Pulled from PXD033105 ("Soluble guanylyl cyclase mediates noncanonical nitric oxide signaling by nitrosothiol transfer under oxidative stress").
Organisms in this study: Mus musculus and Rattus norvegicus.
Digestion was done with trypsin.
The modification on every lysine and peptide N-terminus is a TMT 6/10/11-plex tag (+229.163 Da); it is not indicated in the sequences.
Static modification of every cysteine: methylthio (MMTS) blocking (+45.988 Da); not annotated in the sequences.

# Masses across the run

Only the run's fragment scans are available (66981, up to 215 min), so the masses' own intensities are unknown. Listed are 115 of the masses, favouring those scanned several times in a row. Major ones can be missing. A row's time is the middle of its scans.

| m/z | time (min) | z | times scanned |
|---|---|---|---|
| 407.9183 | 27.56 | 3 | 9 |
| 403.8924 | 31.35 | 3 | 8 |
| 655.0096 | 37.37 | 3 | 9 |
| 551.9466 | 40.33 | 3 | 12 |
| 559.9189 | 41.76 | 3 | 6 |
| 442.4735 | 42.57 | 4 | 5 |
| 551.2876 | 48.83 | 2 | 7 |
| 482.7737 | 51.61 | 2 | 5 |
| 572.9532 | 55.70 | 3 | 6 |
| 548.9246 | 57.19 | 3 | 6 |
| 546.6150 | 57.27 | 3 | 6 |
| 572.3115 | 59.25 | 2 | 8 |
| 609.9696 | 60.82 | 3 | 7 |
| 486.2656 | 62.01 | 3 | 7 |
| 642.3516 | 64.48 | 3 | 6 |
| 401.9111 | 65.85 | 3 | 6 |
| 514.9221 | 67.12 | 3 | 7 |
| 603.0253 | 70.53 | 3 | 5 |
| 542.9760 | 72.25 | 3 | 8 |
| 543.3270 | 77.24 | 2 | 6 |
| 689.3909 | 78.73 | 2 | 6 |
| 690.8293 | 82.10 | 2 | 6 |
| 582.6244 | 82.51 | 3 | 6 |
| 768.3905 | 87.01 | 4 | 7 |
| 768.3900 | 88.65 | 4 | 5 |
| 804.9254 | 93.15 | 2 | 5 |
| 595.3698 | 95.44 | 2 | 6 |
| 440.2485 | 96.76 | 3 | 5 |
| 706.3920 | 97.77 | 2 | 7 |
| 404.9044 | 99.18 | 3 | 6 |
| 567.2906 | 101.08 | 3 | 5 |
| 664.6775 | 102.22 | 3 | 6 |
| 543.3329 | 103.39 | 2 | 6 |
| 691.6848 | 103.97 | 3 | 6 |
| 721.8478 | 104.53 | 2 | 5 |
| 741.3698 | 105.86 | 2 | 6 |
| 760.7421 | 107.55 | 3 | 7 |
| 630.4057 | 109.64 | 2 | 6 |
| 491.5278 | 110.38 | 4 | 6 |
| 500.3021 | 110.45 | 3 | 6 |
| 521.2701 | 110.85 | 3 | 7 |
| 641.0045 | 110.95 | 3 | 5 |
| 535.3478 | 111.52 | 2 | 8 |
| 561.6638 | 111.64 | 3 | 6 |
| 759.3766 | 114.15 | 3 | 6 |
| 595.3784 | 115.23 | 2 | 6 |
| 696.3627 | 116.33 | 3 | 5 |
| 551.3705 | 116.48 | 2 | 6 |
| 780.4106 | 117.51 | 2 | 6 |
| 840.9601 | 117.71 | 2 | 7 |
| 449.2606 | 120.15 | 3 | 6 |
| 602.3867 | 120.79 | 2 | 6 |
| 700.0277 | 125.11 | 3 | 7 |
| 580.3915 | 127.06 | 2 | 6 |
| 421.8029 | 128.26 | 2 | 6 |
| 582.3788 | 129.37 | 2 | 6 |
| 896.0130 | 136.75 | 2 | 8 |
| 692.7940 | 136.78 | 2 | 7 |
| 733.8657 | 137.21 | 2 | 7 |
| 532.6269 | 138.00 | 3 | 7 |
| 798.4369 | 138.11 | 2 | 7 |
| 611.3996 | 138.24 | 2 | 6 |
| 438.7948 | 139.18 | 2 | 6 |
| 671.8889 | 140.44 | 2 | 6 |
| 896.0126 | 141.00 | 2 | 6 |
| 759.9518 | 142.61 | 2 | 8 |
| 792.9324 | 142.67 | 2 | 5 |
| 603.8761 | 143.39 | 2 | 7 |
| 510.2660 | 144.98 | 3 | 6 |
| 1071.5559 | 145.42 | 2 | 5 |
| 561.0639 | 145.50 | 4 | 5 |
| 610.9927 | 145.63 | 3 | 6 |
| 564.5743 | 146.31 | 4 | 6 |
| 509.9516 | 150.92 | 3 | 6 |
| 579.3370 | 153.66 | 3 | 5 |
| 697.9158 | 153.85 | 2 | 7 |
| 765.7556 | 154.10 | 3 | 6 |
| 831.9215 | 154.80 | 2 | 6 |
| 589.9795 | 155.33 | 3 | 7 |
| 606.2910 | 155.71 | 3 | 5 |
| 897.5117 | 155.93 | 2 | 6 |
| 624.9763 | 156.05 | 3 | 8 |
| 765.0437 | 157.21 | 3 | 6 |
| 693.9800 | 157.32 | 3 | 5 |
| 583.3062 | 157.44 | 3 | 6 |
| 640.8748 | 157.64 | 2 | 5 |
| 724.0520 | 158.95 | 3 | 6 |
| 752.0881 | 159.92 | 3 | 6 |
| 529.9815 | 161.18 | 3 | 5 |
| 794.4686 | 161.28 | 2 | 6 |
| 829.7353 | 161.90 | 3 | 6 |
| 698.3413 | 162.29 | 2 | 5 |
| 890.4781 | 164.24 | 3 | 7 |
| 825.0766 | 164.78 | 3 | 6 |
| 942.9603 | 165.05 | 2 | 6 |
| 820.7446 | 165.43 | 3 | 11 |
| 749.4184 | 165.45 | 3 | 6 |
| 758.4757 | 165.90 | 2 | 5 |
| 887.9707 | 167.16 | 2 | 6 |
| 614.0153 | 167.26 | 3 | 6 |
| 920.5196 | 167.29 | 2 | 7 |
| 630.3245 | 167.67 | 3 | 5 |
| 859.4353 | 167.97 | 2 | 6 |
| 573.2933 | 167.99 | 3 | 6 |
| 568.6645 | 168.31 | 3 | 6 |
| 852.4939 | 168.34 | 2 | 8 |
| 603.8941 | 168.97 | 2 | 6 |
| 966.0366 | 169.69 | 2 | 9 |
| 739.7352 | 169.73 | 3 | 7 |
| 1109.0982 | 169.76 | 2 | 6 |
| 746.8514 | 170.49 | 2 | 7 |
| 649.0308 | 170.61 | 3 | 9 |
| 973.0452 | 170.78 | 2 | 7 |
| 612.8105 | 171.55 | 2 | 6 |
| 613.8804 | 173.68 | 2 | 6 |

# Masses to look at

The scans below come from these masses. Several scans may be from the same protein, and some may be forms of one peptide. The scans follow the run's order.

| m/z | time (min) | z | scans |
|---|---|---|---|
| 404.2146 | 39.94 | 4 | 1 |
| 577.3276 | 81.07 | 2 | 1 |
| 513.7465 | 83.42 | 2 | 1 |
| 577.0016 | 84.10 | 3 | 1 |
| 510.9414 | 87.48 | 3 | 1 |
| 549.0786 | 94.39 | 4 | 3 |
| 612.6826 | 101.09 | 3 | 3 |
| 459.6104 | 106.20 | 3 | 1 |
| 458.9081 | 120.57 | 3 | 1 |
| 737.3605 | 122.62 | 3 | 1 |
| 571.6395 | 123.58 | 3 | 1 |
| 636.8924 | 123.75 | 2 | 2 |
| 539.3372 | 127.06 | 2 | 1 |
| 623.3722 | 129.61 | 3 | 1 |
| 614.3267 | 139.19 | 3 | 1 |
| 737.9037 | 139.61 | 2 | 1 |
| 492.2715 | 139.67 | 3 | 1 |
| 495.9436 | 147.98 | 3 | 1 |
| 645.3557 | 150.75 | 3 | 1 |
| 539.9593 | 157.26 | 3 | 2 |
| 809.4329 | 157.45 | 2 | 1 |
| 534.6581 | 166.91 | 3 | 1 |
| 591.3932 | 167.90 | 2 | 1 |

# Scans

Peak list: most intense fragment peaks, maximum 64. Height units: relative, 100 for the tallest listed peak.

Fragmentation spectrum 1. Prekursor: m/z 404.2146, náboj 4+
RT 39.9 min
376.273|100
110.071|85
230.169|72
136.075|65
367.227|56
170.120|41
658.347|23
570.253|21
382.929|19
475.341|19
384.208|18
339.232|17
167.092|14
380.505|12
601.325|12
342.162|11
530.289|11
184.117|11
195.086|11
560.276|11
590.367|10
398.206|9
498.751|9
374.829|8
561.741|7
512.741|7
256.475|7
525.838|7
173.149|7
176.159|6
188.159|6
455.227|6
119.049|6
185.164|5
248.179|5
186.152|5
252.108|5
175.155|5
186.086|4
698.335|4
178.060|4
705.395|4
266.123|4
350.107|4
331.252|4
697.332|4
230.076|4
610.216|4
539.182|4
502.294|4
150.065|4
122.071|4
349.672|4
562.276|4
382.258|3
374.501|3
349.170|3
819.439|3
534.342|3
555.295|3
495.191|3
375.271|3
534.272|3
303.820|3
Peaks accounted for: [(110.071, "imm. H"), (136.075, "imm. Y"), (167.092, "GH-CO internal"), (184.117, "b1 2+"), (195.086, "GH internal"), (230.076, "ND internal"), (230.169, "tag ion"), (252.108, "HN internal"), (266.123, "AGH internal"), (303.820, "b6 3+"), (339.232, "a1"), (342.162, "b7 3+"), (367.227, "b1"), (376.273, "y1"), (380.505, "b8 3+"), (398.206, "b5 2+"), (455.227, "b6 2+"), (475.341, "y2"), (498.751, "y7-NH3 2+"), (502.294, "a2"), (512.741, "b7 2+"), (530.289, "b2"), (534.272, "y8-NH3 2+"), (561.741, "b8-NH3 2+"), (570.253, "b8 2+"), (590.367, "y3"), (601.325, "b3"), (658.347, "b4"), (705.395, "y4"), (819.439, "y5")]
Peptide call: HYAGHNDDVK (confidence 99%)
Protein: Echinoderm microtubule-associated protein-like 1 (Eml1, Q4V8C3, Rattus norvegicus)

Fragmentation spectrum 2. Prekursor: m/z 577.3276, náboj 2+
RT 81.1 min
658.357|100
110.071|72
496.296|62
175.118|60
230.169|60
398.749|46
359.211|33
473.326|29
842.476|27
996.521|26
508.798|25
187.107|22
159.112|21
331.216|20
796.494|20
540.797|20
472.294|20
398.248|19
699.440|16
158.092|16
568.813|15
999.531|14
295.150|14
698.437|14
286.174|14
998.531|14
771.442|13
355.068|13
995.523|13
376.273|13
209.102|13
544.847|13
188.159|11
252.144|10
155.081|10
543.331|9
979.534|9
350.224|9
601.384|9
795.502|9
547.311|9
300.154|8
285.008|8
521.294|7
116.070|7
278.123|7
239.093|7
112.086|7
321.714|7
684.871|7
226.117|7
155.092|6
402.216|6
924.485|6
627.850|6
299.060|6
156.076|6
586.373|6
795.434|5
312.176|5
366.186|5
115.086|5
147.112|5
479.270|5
Peaks accounted for: [(110.071, "imm. H"), (112.086, "imm. R-NH3"), (158.092, "y1-NH3"), (175.118, "y1"), (209.102, "AH internal"), (230.169, "tag ion"), (295.150, "y2-NH3"), (300.154, "LAD internal"), (312.176, "y2"), (331.216, "a1"), (359.211, "b1"), (366.186, "y3-NH3"), (472.294, "b2"), (479.270, "y4-NH3"), (496.296, "y4"), (543.331, "b3"), (568.813, "parent-NH3 2+"), (658.357, "b4"), (771.442, "b5"), (842.476, "b6"), (979.534, "b7")]
Peptide call: ELADIAHR (confidence 99%)
Protein: Fructose-bisphosphate aldolase A (Aldoa, P05065, Rattus norvegicus)

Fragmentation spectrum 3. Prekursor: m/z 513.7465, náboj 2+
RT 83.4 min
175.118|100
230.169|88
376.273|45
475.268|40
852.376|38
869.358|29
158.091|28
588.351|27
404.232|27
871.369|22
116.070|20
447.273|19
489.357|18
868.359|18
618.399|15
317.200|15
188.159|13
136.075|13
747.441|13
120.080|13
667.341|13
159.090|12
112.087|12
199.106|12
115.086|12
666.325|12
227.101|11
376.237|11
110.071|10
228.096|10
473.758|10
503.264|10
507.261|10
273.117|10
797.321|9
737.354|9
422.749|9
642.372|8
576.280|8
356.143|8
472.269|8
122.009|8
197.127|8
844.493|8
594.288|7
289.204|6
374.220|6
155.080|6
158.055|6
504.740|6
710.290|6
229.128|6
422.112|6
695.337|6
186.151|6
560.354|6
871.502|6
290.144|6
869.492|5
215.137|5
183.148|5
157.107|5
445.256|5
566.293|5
Peaks accounted for: [(112.087, "imm. R-NH3"), (157.107, "y1-H2O"), (158.091, "y1-NH3"), (175.118, "y1"), (230.169, "tag ion"), (273.117, "y2-NH3"), (289.204, "a1"), (290.144, "y2"), (317.200, "b1"), (376.237, "a2"), (404.232, "b2"), (422.112, "y3-NH3"), (447.273, "a3"), (475.268, "b3"), (504.740, "parent-H2O 2+"), (560.354, "a4"), (588.351, "b4"), (710.290, "y6"), (737.354, "b5"), (852.376, "b6")]
Peptide call: SSALCDR (confidence 99%)
Protein: Serine/threonine-protein phosphatase 2A 55 kDa regulatory subunit B delta isoform (Ppp2r2d, P56932, Rattus norvegicus)

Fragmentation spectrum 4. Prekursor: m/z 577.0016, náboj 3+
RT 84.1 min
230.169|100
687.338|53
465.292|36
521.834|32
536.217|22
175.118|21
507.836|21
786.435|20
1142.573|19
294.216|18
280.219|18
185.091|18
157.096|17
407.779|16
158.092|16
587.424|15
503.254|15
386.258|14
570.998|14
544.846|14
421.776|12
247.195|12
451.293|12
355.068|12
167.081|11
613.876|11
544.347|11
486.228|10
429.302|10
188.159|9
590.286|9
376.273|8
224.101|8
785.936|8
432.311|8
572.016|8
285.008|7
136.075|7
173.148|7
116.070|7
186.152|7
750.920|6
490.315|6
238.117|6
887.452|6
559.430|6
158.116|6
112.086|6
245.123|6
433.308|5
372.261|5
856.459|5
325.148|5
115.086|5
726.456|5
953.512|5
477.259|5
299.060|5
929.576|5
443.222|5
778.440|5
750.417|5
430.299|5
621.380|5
Peaks accounted for: [(112.086, "imm. R-NH3"), (158.092, "y1-NH3"), (175.118, "y1"), (230.169, "tag ion"), (245.123, "y2-NH3"), (294.216, "b1 2+"), (386.258, "b3 2+"), (421.776, "b4 2+"), (465.292, "b5 2+"), (486.228, "y5-NH3"), (503.254, "y5"), (521.834, "b6 2+"), (559.430, "a1"), (570.998, "parent-H2O 3+"), (587.424, "b1"), (590.286, "y6"), (613.876, "b8 2+"), (687.338, "y7"), (887.452, "y9"), (929.576, "b5"), (1142.573, "y12")]
Peptide call: KPSASLPSPSGSR (confidence 99%)
Protein: Echinoderm microtubule-associated protein-like 1 (Eml1, Q4V8C3, Rattus norvegicus)

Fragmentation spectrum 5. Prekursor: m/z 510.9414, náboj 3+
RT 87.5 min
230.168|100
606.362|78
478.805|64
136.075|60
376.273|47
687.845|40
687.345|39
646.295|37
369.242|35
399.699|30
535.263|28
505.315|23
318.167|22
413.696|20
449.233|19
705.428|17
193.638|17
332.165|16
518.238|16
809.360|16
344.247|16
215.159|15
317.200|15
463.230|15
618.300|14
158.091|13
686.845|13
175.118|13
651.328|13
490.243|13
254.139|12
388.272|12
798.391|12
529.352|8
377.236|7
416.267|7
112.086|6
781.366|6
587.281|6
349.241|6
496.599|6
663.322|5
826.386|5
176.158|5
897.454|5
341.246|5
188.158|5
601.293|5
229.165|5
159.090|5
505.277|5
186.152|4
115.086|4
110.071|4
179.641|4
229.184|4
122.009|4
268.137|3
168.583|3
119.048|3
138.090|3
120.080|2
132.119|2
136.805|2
Peaks accounted for: [(112.086, "imm. R-NH3"), (136.075, "imm. Y"), (193.638, "b1 2+"), (230.168, "tag ion"), (268.137, "b2 2+"), (332.165, "b3 2+"), (376.273, "y1"), (413.696, "b4 2+"), (463.230, "b5 2+"), (505.315, "y2"), (518.238, "b2-NH3"), (535.263, "b2"), (606.362, "y3"), (646.295, "b3-NH3"), (663.322, "b3"), (705.428, "y4"), (798.391, "a4"), (809.360, "b4-NH3"), (826.386, "b4")]
Peptide call: RCQYVTEK (confidence 99%)
Protein: Fructose-bisphosphate aldolase A (Aldoa, P05065, Rattus norvegicus) (or a close relative)

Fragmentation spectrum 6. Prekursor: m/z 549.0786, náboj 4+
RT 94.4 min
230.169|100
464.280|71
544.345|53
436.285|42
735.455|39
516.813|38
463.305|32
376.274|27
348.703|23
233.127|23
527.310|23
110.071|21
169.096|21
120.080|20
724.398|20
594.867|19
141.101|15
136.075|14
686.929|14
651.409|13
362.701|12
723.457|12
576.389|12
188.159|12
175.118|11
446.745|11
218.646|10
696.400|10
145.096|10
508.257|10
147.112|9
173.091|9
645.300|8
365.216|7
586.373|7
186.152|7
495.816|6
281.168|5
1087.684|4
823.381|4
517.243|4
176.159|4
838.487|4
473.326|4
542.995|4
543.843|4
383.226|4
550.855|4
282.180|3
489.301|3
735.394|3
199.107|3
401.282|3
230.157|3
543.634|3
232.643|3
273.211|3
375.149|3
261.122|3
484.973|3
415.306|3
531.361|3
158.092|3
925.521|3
Peaks accounted for: [(110.071, "imm. H"), (136.075, "imm. Y"), (141.101, "PA-CO internal"), (169.096, "PA internal"), (199.107, "TP internal"), (230.169, "tag ion"), (232.643, "b2 2+"), (233.127, "PY-CO internal"), (261.122, "PY internal"), (281.168, "b3 2+"), (282.180, "PAL internal"), (362.701, "b4 2+"), (376.274, "y1"), (383.226, "PALT internal"), (436.285, "a2"), (446.745, "b6 2+"), (464.280, "b2"), (495.816, "y4 2+"), (544.345, "y5 2+"), (594.867, "y6 2+"), (651.409, "y7 2+"), (686.929, "y8 2+"), (696.400, "a4"), (724.398, "b4"), (735.455, "y9 2+"), (925.521, "y12-NH3 2+"), (1087.684, "y5")]
Peptide call: PHPYPALTPEQKK (confidence 99%)
Protein: Fructose-bisphosphate aldolase A (Aldoa, P05065, Rattus norvegicus)

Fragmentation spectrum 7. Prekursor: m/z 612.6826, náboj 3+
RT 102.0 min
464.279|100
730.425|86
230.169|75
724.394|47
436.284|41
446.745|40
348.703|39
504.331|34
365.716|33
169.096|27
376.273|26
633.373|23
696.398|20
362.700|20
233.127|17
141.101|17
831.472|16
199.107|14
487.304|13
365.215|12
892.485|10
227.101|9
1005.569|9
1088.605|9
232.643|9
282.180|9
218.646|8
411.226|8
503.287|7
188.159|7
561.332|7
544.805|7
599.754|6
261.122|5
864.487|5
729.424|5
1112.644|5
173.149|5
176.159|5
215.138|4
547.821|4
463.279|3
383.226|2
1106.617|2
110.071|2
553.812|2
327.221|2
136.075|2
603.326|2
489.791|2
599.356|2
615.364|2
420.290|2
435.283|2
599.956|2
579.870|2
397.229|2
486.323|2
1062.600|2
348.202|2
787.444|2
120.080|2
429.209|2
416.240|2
Relative to scan 6, the neutral mass is about 357.26 Da lighter. Recurring here: scan 6's b2, b2 2+, b4, b4 2+, b6 2+ and y1. Shifted by that mass, divided by the ion's charge: that scan's y5 to 730.425 (y4 here), y5 2+ to 365.716 (y4 2+ here), y6 2+ to 416.240 (y5 2+ here).
Peaks accounted for: [(110.071, "imm. H"), (136.075, "imm. Y"), (141.101, "PA-CO internal"), (169.096, "PA internal"), (199.107, "TP internal"), (215.138, "LT internal"), (227.101, "PE internal"), (230.169, "tag ion"), (232.643, "b2 2+"), (233.127, "PY-CO internal"), (261.122, "PY internal"), (282.180, "PAL internal"), (327.221, "b1"), (362.700, "b4 2+"), (365.716, "y4 2+"), (376.273, "y1"), (383.226, "PALT internal"), (411.226, "b5 2+"), (416.240, "y5 2+"), (429.209, "PYPA internal"), (436.284, "a2"), (446.745, "b6 2+"), (464.279, "b2"), (486.323, "y2-H2O"), (487.304, "y2-NH3"), (503.287, "b7 2+"), (504.331, "y2"), (544.805, "b8-H2O 2+"), (547.821, "y8-H2O 2+"), (553.812, "b8 2+"), (561.332, "b3"), (615.364, "y3-H2O"), (633.373, "y3"), (696.398, "a4"), (724.394, "b4"), (730.425, "y4"), (831.472, "y5"), (864.487, "a6"), (892.485, "b6"), (1005.569, "b7"), (1088.605, "b8-H2O"), (1106.617, "b8"), (1112.644, "y8")]
Peptide call: PHPYPALTPEQK (confidence 99%)
Protein: Fructose-bisphosphate aldolase A (Aldoa, P05065, Rattus norvegicus)

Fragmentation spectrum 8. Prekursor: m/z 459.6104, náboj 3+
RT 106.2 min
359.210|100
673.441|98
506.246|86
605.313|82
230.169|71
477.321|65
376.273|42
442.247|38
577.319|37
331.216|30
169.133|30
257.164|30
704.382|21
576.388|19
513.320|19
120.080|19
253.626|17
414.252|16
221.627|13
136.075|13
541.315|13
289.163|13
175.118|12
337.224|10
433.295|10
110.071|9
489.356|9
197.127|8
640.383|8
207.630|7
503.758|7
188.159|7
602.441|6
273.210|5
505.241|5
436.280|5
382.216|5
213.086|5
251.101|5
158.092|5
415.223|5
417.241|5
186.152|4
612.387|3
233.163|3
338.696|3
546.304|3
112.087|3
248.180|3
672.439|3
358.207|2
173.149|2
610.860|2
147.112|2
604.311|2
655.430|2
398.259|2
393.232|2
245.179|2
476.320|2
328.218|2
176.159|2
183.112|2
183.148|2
Peaks accounted for: [(169.133, "VP-CO internal"), (197.127, "VP internal"), (230.169, "tag ion"), (328.218, "y4-H2O 2+"), (331.216, "a1"), (337.224, "y4 2+"), (359.210, "b1"), (376.273, "y1"), (442.247, "b2-CH4SO"), (477.321, "y2"), (506.246, "b2"), (541.315, "b3-CH4SO"), (576.388, "y3"), (577.319, "a3"), (605.313, "b3"), (640.383, "b4-CH4SO"), (655.430, "y4-H2O"), (673.441, "y4"), (704.382, "b4")]
Peptide call: EM[Oxidation]VVPVTK (confidence 99%)
Protein: Echinoderm microtubule-associated protein-like 1 (Eml1, Q4V8C3, Rattus norvegicus)

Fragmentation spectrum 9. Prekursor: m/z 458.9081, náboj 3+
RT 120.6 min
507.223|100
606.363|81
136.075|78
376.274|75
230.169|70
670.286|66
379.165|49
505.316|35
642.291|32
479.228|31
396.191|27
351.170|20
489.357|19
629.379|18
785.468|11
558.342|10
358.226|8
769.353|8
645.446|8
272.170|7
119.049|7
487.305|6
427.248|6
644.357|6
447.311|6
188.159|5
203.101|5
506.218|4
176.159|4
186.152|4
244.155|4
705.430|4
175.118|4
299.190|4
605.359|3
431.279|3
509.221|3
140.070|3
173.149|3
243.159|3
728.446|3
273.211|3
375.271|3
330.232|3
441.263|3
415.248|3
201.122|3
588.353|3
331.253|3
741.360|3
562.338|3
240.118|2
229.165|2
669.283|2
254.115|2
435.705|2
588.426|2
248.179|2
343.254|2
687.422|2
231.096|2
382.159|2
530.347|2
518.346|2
Against scan 5, this peptide measures about 156.10 Da lighter. The peaks in common include that scan's y1, y2, y3 and y4. Moved by the same mass: that scan's b2 to 379.165 (b1 here), b3 to 507.223 (b2 here), b4 to 670.286 (b3 here).
Peaks accounted for: [(136.075, "imm. Y"), (201.122, "VT internal"), (203.101, "TE-CO internal"), (230.169, "tag ion"), (231.096, "TE internal"), (244.155, "y2-H2O 2+"), (351.170, "a1"), (376.274, "y1"), (379.165, "b1"), (479.228, "a2"), (487.305, "y2-H2O"), (505.316, "y2"), (507.223, "b2"), (588.353, "y3-H2O"), (606.363, "y3"), (642.291, "a3"), (670.286, "b3"), (687.422, "y4-H2O"), (705.430, "y4"), (741.360, "a4"), (769.353, "b4")]
Peptide call: CQYVTEK (confidence 99%)
Protein: Fructose-bisphosphate aldolase A (Aldoa, P05065, Rattus norvegicus) (or a close relative)

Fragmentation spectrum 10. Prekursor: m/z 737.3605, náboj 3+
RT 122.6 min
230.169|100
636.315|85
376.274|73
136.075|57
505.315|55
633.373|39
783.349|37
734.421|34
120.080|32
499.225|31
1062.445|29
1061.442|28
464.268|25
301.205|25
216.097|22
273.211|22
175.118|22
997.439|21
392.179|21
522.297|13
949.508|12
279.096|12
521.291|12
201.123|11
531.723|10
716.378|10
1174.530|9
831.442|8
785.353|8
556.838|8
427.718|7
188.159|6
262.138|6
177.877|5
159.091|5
Peaks accounted for: [(136.075, "imm. Y"), (201.123, "LS internal"), (216.097, "TN internal"), (230.169, "tag ion"), (273.211, "a1"), (279.096, "YD internal"), (301.205, "b1"), (376.274, "y1"), (392.179, "YDL internal"), (464.268, "b2"), (505.315, "y2"), (521.291, "b3"), (633.373, "y3"), (636.315, "b4"), (734.421, "y4"), (783.349, "b5"), (831.442, "y5-NH3"), (949.508, "y6"), (997.439, "b7-CH4SO"), (1061.442, "b7"), (1062.445, "b7 iso1"), (1174.530, "b8")]
Peptide call: AYGDM[Oxidation]YDLSTNTQEK (confidence 99%)
Protein: Regulator of microtubule dynamics protein 2 (Rmdn2, Q498D5, Rattus norvegicus)

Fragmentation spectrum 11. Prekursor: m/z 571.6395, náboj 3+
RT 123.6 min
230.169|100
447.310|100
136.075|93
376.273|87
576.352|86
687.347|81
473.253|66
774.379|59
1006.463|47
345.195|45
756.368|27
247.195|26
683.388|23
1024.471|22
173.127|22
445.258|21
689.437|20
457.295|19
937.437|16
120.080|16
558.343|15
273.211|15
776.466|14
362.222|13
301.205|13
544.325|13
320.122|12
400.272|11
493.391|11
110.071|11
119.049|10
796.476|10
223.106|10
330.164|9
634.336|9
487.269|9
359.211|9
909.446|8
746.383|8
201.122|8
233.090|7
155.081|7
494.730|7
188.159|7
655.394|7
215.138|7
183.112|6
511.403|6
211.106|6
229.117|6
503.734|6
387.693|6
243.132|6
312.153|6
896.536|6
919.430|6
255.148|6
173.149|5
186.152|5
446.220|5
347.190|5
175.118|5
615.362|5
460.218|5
Peaks accounted for: [(136.075, "imm. Y"), (173.127, "SL-CO internal"), (183.112, "SL-H2O internal"), (201.122, "SL internal"), (215.138, "LE-CO internal"), (230.169, "tag ion"), (243.132, "LE internal"), (312.153, "SLE-H2O internal"), (330.164, "SLE internal"), (345.195, "b1"), (376.273, "y1"), (445.258, "a2"), (447.310, "y2"), (473.253, "b2"), (544.325, "a3"), (558.343, "y3-H2O"), (576.352, "y3"), (687.347, "b4"), (689.437, "y4"), (746.383, "a5"), (756.368, "b5-H2O"), (774.379, "b5"), (776.466, "y5"), (909.446, "a6"), (919.430, "b6-H2O"), (937.437, "b6"), (1006.463, "b7-H2O"), (1024.471, "b7")]
Peptide call: DQVDSYSLEAK (confidence 99%)
Protein: Echinoderm microtubule-associated protein-like 1 (Eml1, Q4V8C3, Rattus norvegicus)

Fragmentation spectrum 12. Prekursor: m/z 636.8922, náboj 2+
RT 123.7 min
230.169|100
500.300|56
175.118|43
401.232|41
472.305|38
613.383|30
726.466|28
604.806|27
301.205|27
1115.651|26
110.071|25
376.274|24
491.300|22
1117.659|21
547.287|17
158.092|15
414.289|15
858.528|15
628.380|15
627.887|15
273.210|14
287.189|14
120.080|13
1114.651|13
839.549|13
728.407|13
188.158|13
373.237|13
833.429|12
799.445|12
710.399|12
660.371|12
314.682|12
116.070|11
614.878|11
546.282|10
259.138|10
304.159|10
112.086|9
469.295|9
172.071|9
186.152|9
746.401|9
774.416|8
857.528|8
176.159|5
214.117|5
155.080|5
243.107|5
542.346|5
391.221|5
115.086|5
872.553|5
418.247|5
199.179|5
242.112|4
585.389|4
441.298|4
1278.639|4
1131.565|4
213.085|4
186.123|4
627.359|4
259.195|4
Peaks accounted for: [(112.086, "imm. R-NH3"), (158.092, "y1-NH3"), (175.118, "y1"), (230.169, "tag ion"), (259.138, "y2-NH3"), (259.195, "a1"), (287.189, "b1"), (373.237, "a2"), (401.232, "b2"), (472.305, "a3"), (500.300, "b3"), (585.389, "a4"), (613.383, "b4"), (627.887, "parent-H2O 2+"), (628.380, "parent-NH3 2+"), (726.466, "b5"), (839.549, "b6"), (872.553, "y8")]
Peptide call: GNVILIGTTR (confidence 99%)
Protein: Echinoderm microtubule-associated protein-like 1 (Eml1, Q4V8C3, Rattus norvegicus)

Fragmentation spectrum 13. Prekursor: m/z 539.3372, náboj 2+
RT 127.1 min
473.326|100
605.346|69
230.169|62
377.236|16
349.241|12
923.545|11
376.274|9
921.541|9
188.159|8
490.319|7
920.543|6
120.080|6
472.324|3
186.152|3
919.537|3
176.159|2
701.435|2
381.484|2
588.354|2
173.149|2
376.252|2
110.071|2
Peaks accounted for: [(120.080, "imm. F"), (230.169, "tag ion"), (349.241, "a1"), (377.236, "b1"), (490.319, "b2"), (588.354, "y5"), (701.435, "y6")]
Peptide call: FLRSVAR (confidence 35%); or none of these (confidence 65%)
Protein: E3 ubiquitin-protein ligase UBR5 (Ubr5, Q62671, Rattus norvegicus), if the peptide is right

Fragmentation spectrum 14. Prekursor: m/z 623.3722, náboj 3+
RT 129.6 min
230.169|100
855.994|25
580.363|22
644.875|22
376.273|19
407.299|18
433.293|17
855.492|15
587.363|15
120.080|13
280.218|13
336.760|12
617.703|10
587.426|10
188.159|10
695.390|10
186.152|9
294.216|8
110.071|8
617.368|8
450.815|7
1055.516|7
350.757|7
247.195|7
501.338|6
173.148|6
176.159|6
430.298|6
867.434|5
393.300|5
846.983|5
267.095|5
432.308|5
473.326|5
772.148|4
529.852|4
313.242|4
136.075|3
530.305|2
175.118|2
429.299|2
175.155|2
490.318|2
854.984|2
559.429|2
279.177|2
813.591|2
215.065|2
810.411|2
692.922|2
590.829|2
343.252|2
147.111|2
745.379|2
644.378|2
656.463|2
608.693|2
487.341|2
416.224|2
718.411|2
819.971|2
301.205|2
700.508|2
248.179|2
Peaks accounted for: [(120.080, "imm. F"), (230.169, "tag ion"), (294.216, "b1 2+"), (350.757, "b2 2+"), (376.273, "y1"), (407.299, "b3 2+"), (433.293, "y2"), (450.815, "b4 2+"), (501.338, "b5 2+"), (529.852, "b6 2+"), (559.429, "a1"), (580.363, "y3"), (587.363, "b7 2+"), (587.426, "b1"), (617.368, "parent-H2O 3+"), (617.703, "parent-H2O 3+ iso1"), (644.875, "b8 2+"), (695.390, "y4"), (700.508, "b2"), (718.411, "b9 2+"), (810.411, "y5"), (813.591, "b3"), (867.434, "y6"), (1055.516, "y8")]
Peptide call: KLLSTGDDFGK (confidence 99%)
Protein: Echinoderm microtubule-associated protein-like 1 (Eml1, Q4V8C3, Rattus norvegicus)

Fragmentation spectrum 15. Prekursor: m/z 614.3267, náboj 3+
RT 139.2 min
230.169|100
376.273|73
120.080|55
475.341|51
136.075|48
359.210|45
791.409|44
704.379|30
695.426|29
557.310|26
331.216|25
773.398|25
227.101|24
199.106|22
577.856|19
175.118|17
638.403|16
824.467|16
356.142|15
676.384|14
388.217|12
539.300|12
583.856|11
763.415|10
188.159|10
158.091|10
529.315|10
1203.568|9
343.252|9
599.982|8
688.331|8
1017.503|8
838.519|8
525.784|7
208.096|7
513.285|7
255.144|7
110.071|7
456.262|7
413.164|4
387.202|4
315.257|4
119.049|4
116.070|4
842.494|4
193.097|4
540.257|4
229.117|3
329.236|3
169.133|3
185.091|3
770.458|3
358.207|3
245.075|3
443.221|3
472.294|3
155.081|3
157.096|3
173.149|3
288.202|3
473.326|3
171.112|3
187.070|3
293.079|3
Peaks accounted for: [(120.080, "imm. F"), (136.075, "imm. Y"), (157.096, "SP-CO internal"), (171.112, "PT-CO internal"), (185.091, "SP internal"), (187.070, "EG internal"), (199.106, "PT internal"), (227.101, "PE internal"), (230.169, "tag ion"), (331.216, "a1"), (356.142, "PEE internal"), (359.210, "b1"), (376.273, "y1"), (413.164, "PEEG internal"), (456.262, "b2"), (475.341, "y2"), (525.784, "y7 2+"), (529.315, "a3"), (539.300, "b3-H2O"), (557.310, "b3"), (638.403, "y3"), (676.384, "a4"), (695.426, "y4"), (704.379, "b4"), (763.415, "a5"), (773.398, "b5-H2O"), (791.409, "b5"), (824.467, "y5"), (1017.503, "b7"), (1203.568, "b9")]
Peptide call: EPTFSPEEGYVK (confidence 99%)
Protein: Echinoderm microtubule-associated protein-like 1 (Eml1, Q4V8C3, Rattus norvegicus)

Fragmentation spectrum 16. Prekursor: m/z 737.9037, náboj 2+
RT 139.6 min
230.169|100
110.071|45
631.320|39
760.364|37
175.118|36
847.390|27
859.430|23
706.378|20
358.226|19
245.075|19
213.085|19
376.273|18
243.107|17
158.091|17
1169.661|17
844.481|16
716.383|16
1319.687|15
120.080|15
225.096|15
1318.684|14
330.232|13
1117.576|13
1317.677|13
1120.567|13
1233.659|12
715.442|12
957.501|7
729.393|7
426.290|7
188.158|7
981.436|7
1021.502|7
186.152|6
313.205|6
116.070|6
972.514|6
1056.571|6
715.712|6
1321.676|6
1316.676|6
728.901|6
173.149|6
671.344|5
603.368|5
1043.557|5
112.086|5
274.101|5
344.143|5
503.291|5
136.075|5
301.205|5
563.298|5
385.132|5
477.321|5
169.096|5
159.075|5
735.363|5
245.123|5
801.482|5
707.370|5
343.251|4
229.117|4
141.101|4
Peaks accounted for: [(112.086, "imm. R-NH3"), (158.091, "y1-NH3"), (175.118, "y1"), (230.169, "tag ion"), (245.123, "y2-NH3"), (274.101, "SAD internal"), (330.232, "a1"), (344.143, "DEV internal"), (358.226, "b1"), (503.291, "y5"), (631.320, "b4"), (715.442, "y7"), (728.901, "parent-H2O 2+"), (729.393, "parent-NH3 2+"), (760.364, "b5"), (844.481, "y8"), (859.430, "b6"), (972.514, "b7"), (1043.557, "b8"), (1117.576, "y11")]
Peptide call: QSADEVLAAVSR (confidence 99%)
Protein: Ectonucleoside triphosphate diphosphohydrolase 1 (Entpd1, P97687, Rattus norvegicus)

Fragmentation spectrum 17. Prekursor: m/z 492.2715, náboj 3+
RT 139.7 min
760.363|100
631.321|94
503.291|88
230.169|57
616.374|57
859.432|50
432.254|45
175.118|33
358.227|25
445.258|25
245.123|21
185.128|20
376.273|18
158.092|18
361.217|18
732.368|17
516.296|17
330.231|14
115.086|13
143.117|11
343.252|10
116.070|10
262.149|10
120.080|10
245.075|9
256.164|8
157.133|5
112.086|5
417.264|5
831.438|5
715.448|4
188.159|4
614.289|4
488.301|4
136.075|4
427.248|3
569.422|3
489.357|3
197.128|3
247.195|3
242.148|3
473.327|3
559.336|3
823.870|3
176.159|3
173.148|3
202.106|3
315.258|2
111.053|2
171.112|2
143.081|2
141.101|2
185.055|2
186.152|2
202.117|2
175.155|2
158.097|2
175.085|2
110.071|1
Same neutral mass as scan 16, in a different charge state and at about the same time. The peaks in common include that scan's b1, b4, b5, b6, y1, y5 and y7.
Peaks accounted for: [(112.086, "imm. R-NH3"), (115.086, "AA-CO internal"), (143.081, "AA internal"), (143.117, "AV-CO internal"), (157.133, "LA-CO internal"), (158.092, "y1-NH3"), (171.112, "AV internal"), (175.118, "y1"), (185.128, "LA internal"), (230.169, "tag ion"), (242.148, "AAV internal"), (245.075, "DE internal"), (245.123, "y2-NH3"), (256.164, "LAA internal"), (262.149, "y2"), (330.231, "a1"), (358.227, "b1"), (361.217, "y3"), (417.264, "a2"), (427.248, "b2-H2O"), (432.254, "y4"), (445.258, "b2"), (488.301, "a3"), (503.291, "y5"), (516.296, "b3"), (614.289, "b4-NH3"), (616.374, "y6"), (631.321, "b4"), (715.448, "y7"), (732.368, "a5"), (760.363, "b5"), (831.438, "a6"), (859.432, "b6")]
Peptide call: QSADEVLAAVSR (confidence 99%)
Protein: Ectonucleoside triphosphate diphosphohydrolase 1 (Entpd1, P97687, Rattus norvegicus)

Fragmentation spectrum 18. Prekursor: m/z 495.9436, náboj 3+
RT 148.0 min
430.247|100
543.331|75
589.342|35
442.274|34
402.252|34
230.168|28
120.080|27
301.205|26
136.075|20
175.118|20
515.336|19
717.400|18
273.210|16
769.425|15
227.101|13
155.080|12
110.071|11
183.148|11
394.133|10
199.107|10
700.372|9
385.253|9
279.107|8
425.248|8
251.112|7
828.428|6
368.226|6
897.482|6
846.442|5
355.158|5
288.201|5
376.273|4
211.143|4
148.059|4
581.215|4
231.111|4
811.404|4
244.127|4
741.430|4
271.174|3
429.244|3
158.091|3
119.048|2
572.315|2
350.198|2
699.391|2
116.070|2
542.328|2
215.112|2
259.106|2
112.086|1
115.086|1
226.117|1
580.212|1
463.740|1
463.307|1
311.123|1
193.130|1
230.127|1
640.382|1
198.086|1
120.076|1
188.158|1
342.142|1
Peaks accounted for: [(112.086, "imm. R-NH3"), (120.080, "imm. F"), (155.080, "GP internal"), (158.091, "y1-NH3"), (175.118, "y1"), (183.148, "IP-CO internal"), (193.130, "y3 2+"), (199.107, "PE-CO internal"), (211.143, "IP internal"), (227.101, "PE internal"), (230.168, "tag ion"), (271.174, "y2-NH3"), (273.210, "a1"), (288.201, "y2"), (301.205, "b1"), (355.158, "PEQ internal"), (368.226, "y3-NH3"), (385.253, "y3"), (402.252, "a2"), (425.248, "y4-NH3"), (430.247, "b2"), (442.274, "y4"), (463.740, "y8-NH3 2+"), (515.336, "a3"), (543.331, "b3"), (572.315, "y5-NH3"), (589.342, "y5"), (640.382, "b4"), (700.372, "y6-NH3"), (717.400, "y6"), (741.430, "a5"), (769.425, "b5"), (828.428, "y7-H2O"), (846.442, "y7"), (897.482, "b6")]
Peptide call: AEIPEQFGPIR (confidence 99%)
Protein: Echinoderm microtubule-associated protein-like 1 (Eml1, Q4V8C3, Rattus norvegicus)

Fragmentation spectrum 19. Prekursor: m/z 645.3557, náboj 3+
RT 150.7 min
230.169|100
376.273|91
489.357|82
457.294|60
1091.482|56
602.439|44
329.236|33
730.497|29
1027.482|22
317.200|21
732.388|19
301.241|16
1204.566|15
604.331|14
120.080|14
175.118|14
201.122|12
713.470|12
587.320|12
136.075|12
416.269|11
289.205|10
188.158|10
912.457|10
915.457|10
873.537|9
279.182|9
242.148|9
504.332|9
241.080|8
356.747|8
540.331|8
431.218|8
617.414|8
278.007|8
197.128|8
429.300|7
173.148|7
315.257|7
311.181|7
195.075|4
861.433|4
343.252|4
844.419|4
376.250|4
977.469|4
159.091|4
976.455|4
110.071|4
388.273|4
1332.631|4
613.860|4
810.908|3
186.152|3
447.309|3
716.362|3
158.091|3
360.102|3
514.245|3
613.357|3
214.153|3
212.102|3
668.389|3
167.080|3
Peaks accounted for: [(214.153, "IQ-CO internal"), (230.169, "tag ion"), (242.148, "IQ internal"), (301.241, "a1"), (329.236, "b1"), (360.102, "EDD internal"), (376.273, "y1"), (429.300, "a2"), (457.294, "b2"), (489.357, "y2"), (540.331, "b3-CH4SO"), (602.439, "y3"), (604.331, "b3"), (668.389, "b4-CH4SO"), (713.470, "y4-NH3"), (730.497, "y4"), (732.388, "b4"), (861.433, "b5"), (912.457, "b6-CH4SO"), (976.455, "b6"), (1027.482, "b7-CH4SO"), (1091.482, "b7"), (1204.566, "b8"), (1332.631, "b9")]
Peptide call: VQM[Oxidation]QEDDIQLLK (confidence 99%)
Protein: Echinoderm microtubule-associated protein-like 1 (Eml1, Q4V8C3, Rattus norvegicus)

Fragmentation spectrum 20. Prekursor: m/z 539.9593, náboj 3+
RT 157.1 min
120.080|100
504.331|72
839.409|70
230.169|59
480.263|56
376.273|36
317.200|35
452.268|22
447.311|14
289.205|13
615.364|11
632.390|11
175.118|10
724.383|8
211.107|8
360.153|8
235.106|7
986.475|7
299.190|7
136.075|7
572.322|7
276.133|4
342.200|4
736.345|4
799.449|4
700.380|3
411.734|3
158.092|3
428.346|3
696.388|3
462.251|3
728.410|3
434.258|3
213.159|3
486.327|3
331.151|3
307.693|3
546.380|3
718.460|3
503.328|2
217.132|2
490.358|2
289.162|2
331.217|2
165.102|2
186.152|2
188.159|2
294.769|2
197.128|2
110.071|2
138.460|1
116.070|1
Peaks accounted for: [(120.080, "imm. F"), (136.075, "imm. Y"), (230.169, "tag ion"), (276.133, "FQ internal"), (289.205, "a1"), (317.200, "b1"), (360.153, "PFD internal"), (376.273, "y1"), (447.311, "y2"), (452.268, "a2"), (462.251, "b2-H2O"), (480.263, "b2"), (504.331, "y3"), (615.364, "y4-NH3"), (632.390, "y4"), (696.388, "a4"), (724.383, "b4"), (839.409, "b5"), (986.475, "b6")]
Peptide call: SYPFDFQGAK (confidence 99%)
Protein: Ectonucleoside triphosphate diphosphohydrolase 1 (Entpd1, P97687, Rattus norvegicus)

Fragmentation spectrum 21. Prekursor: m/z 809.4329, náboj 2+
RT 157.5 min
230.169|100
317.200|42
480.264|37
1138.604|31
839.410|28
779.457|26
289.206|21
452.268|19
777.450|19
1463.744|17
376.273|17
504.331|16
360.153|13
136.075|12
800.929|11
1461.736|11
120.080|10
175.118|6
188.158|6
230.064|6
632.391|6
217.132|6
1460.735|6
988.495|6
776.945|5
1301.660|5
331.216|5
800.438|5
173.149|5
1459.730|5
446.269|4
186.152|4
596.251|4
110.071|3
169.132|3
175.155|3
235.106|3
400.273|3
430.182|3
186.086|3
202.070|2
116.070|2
Same neutral mass as scan 20, in a different charge state and at about the same time. The peaks in common include that scan's b1, b2, b5, y1, y3 and y4.
Peaks accounted for: [(120.080, "imm. F"), (136.075, "imm. Y"), (186.086, "QG internal"), (230.169, "tag ion"), (289.206, "a1"), (317.200, "b1"), (360.153, "PFD internal"), (376.273, "y1"), (452.268, "a2"), (480.264, "b2"), (504.331, "y3"), (632.391, "y4"), (779.457, "y5"), (839.410, "b5"), (1138.604, "y8"), (1301.660, "y9")]
Peptide call: SYPFDFQGAK (confidence 99%)
Protein: Ectonucleoside triphosphate diphosphohydrolase 1 (Entpd1, P97687, Rattus norvegicus)

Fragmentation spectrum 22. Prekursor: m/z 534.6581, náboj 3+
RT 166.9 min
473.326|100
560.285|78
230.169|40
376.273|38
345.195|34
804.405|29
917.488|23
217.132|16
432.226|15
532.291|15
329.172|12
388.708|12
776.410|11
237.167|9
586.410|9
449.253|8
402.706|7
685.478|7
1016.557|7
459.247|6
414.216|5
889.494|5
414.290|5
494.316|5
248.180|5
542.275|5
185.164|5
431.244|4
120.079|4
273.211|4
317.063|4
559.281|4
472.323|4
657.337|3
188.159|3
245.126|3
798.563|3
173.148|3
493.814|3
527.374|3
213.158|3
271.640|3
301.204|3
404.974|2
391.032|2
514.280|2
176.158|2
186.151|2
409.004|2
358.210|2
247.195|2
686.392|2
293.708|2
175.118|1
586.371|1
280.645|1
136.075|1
Peaks accounted for: [(230.169, "tag ion"), (237.167, "y2 2+"), (293.708, "y3 2+"), (376.273, "y1"), (473.326, "y2"), (586.410, "y3"), (685.478, "y4"), (889.494, "a7"), (917.488, "b7"), (1016.557, "b8")]
Peptide call: TTVNNGTVLPK (confidence 25%); or none of these (confidence 75%)
Protein: Echinoderm microtubule-associated protein-like 1 (Eml1, Q4V8C3, Rattus norvegicus), if the peptide is right

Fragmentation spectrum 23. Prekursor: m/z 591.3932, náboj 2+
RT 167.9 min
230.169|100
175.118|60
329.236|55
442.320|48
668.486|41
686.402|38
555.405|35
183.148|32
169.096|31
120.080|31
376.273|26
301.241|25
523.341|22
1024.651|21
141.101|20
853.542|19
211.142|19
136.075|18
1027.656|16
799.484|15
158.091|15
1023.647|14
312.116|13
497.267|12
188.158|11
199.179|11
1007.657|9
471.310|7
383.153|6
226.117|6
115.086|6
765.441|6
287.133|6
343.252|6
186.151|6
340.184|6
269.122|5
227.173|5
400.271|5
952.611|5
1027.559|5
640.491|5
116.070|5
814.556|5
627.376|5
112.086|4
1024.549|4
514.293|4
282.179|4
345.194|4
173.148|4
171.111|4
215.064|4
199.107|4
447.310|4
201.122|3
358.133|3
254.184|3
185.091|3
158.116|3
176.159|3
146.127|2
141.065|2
Peaks accounted for: [(112.086, "imm. R-NH3"), (158.091, "y1-NH3"), (175.118, "y1"), (230.169, "tag ion"), (287.133, "y2-NH3"), (301.241, "a1"), (329.236, "b1"), (340.184, "PLE internal"), (442.320, "b2"), (497.267, "y4-NH3"), (514.293, "y4"), (555.405, "b3"), (627.376, "y5"), (640.491, "a4"), (668.486, "b4"), (853.542, "y7"), (1007.657, "b7")]
Peptide call: VLLLPLER (confidence 98%)
Protein: E3 ubiquitin-protein ligase UBR5 (Ubr5, Q62671, Rattus norvegicus)

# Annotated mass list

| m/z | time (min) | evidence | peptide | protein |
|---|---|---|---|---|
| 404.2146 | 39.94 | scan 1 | HYAGHNDDVK | Eml1 |
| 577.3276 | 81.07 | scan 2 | ELADIAHR | Aldoa |
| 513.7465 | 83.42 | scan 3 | SSALCDR | Ppp2r2d |
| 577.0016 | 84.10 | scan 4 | KPSASLPSPSGSR | Eml1 |
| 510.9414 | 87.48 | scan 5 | RCQYVTEK | Aldoa (or a close relative) |
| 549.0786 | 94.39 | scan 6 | PHPYPALTPEQKK | Aldoa |
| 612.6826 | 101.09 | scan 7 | PHPYPALTPEQK | Aldoa |
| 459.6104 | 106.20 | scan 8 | EM[Oxidation]VVPVTK | Eml1 |
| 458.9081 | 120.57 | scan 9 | CQYVTEK | Aldoa (or a close relative) |
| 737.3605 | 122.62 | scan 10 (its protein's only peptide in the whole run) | AYGDM[Oxidation]YDLSTNTQEK | Rmdn2 (rests on one peptide) |
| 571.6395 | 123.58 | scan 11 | DQVDSYSLEAK | Eml1 |
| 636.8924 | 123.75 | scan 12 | GNVILIGTTR | Eml1 |
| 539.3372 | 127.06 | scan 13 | FLRSVAR (only a guess) | Ubr5, if the peptide is right |
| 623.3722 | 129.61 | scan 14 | KLLSTGDDFGK | Eml1 |
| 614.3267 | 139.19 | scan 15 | EPTFSPEEGYVK | Eml1 |
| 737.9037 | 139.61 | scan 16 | QSADEVLAAVSR | Entpd1 |
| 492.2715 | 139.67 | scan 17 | QSADEVLAAVSR | Entpd1 |
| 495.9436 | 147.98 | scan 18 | AEIPEQFGPIR | Eml1 |
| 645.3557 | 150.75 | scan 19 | VQM[Oxidation]QEDDIQLLK | Eml1 |
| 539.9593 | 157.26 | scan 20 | SYPFDFQGAK | Entpd1 |
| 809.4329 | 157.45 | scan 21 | SYPFDFQGAK | Entpd1 |
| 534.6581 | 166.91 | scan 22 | TTVNNGTVLPK (only a guess) | Eml1, if the peptide is right |
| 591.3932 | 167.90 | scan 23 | VLLLPLER | Ubr5 |

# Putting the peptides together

- Scans 1, 4, 8, 11, 12, 14, 15, 18 and 19: 9 peptides of Echinoderm microtubule-associated protein-like 1 (Eml1, Q4V8C3, Rattus norvegicus). These scans cover residues 45-56, 106-118, 120-127, 176-187, 202-212, 265-274, 496-506, 513-522 and 751-761 of its 814 residues. Scan 22 may belong here too.
- Scans 2, 5, 6, 7 and 9: 5 peptides of Fructose-bisphosphate aldolase A (Aldoa, P05065, Rattus norvegicus). These scans cover residues 2-22 and 201-208 of its 364 residues. 2 of the peptides could also come from a close relative.
- Scans 16, 17, 20 and 21: 2 peptides of Ectonucleoside triphosphate diphosphohydrolase 1 (Entpd1, P97687, Rattus norvegicus). These scans cover residues 143-154 and 158-167 of its 511 residues.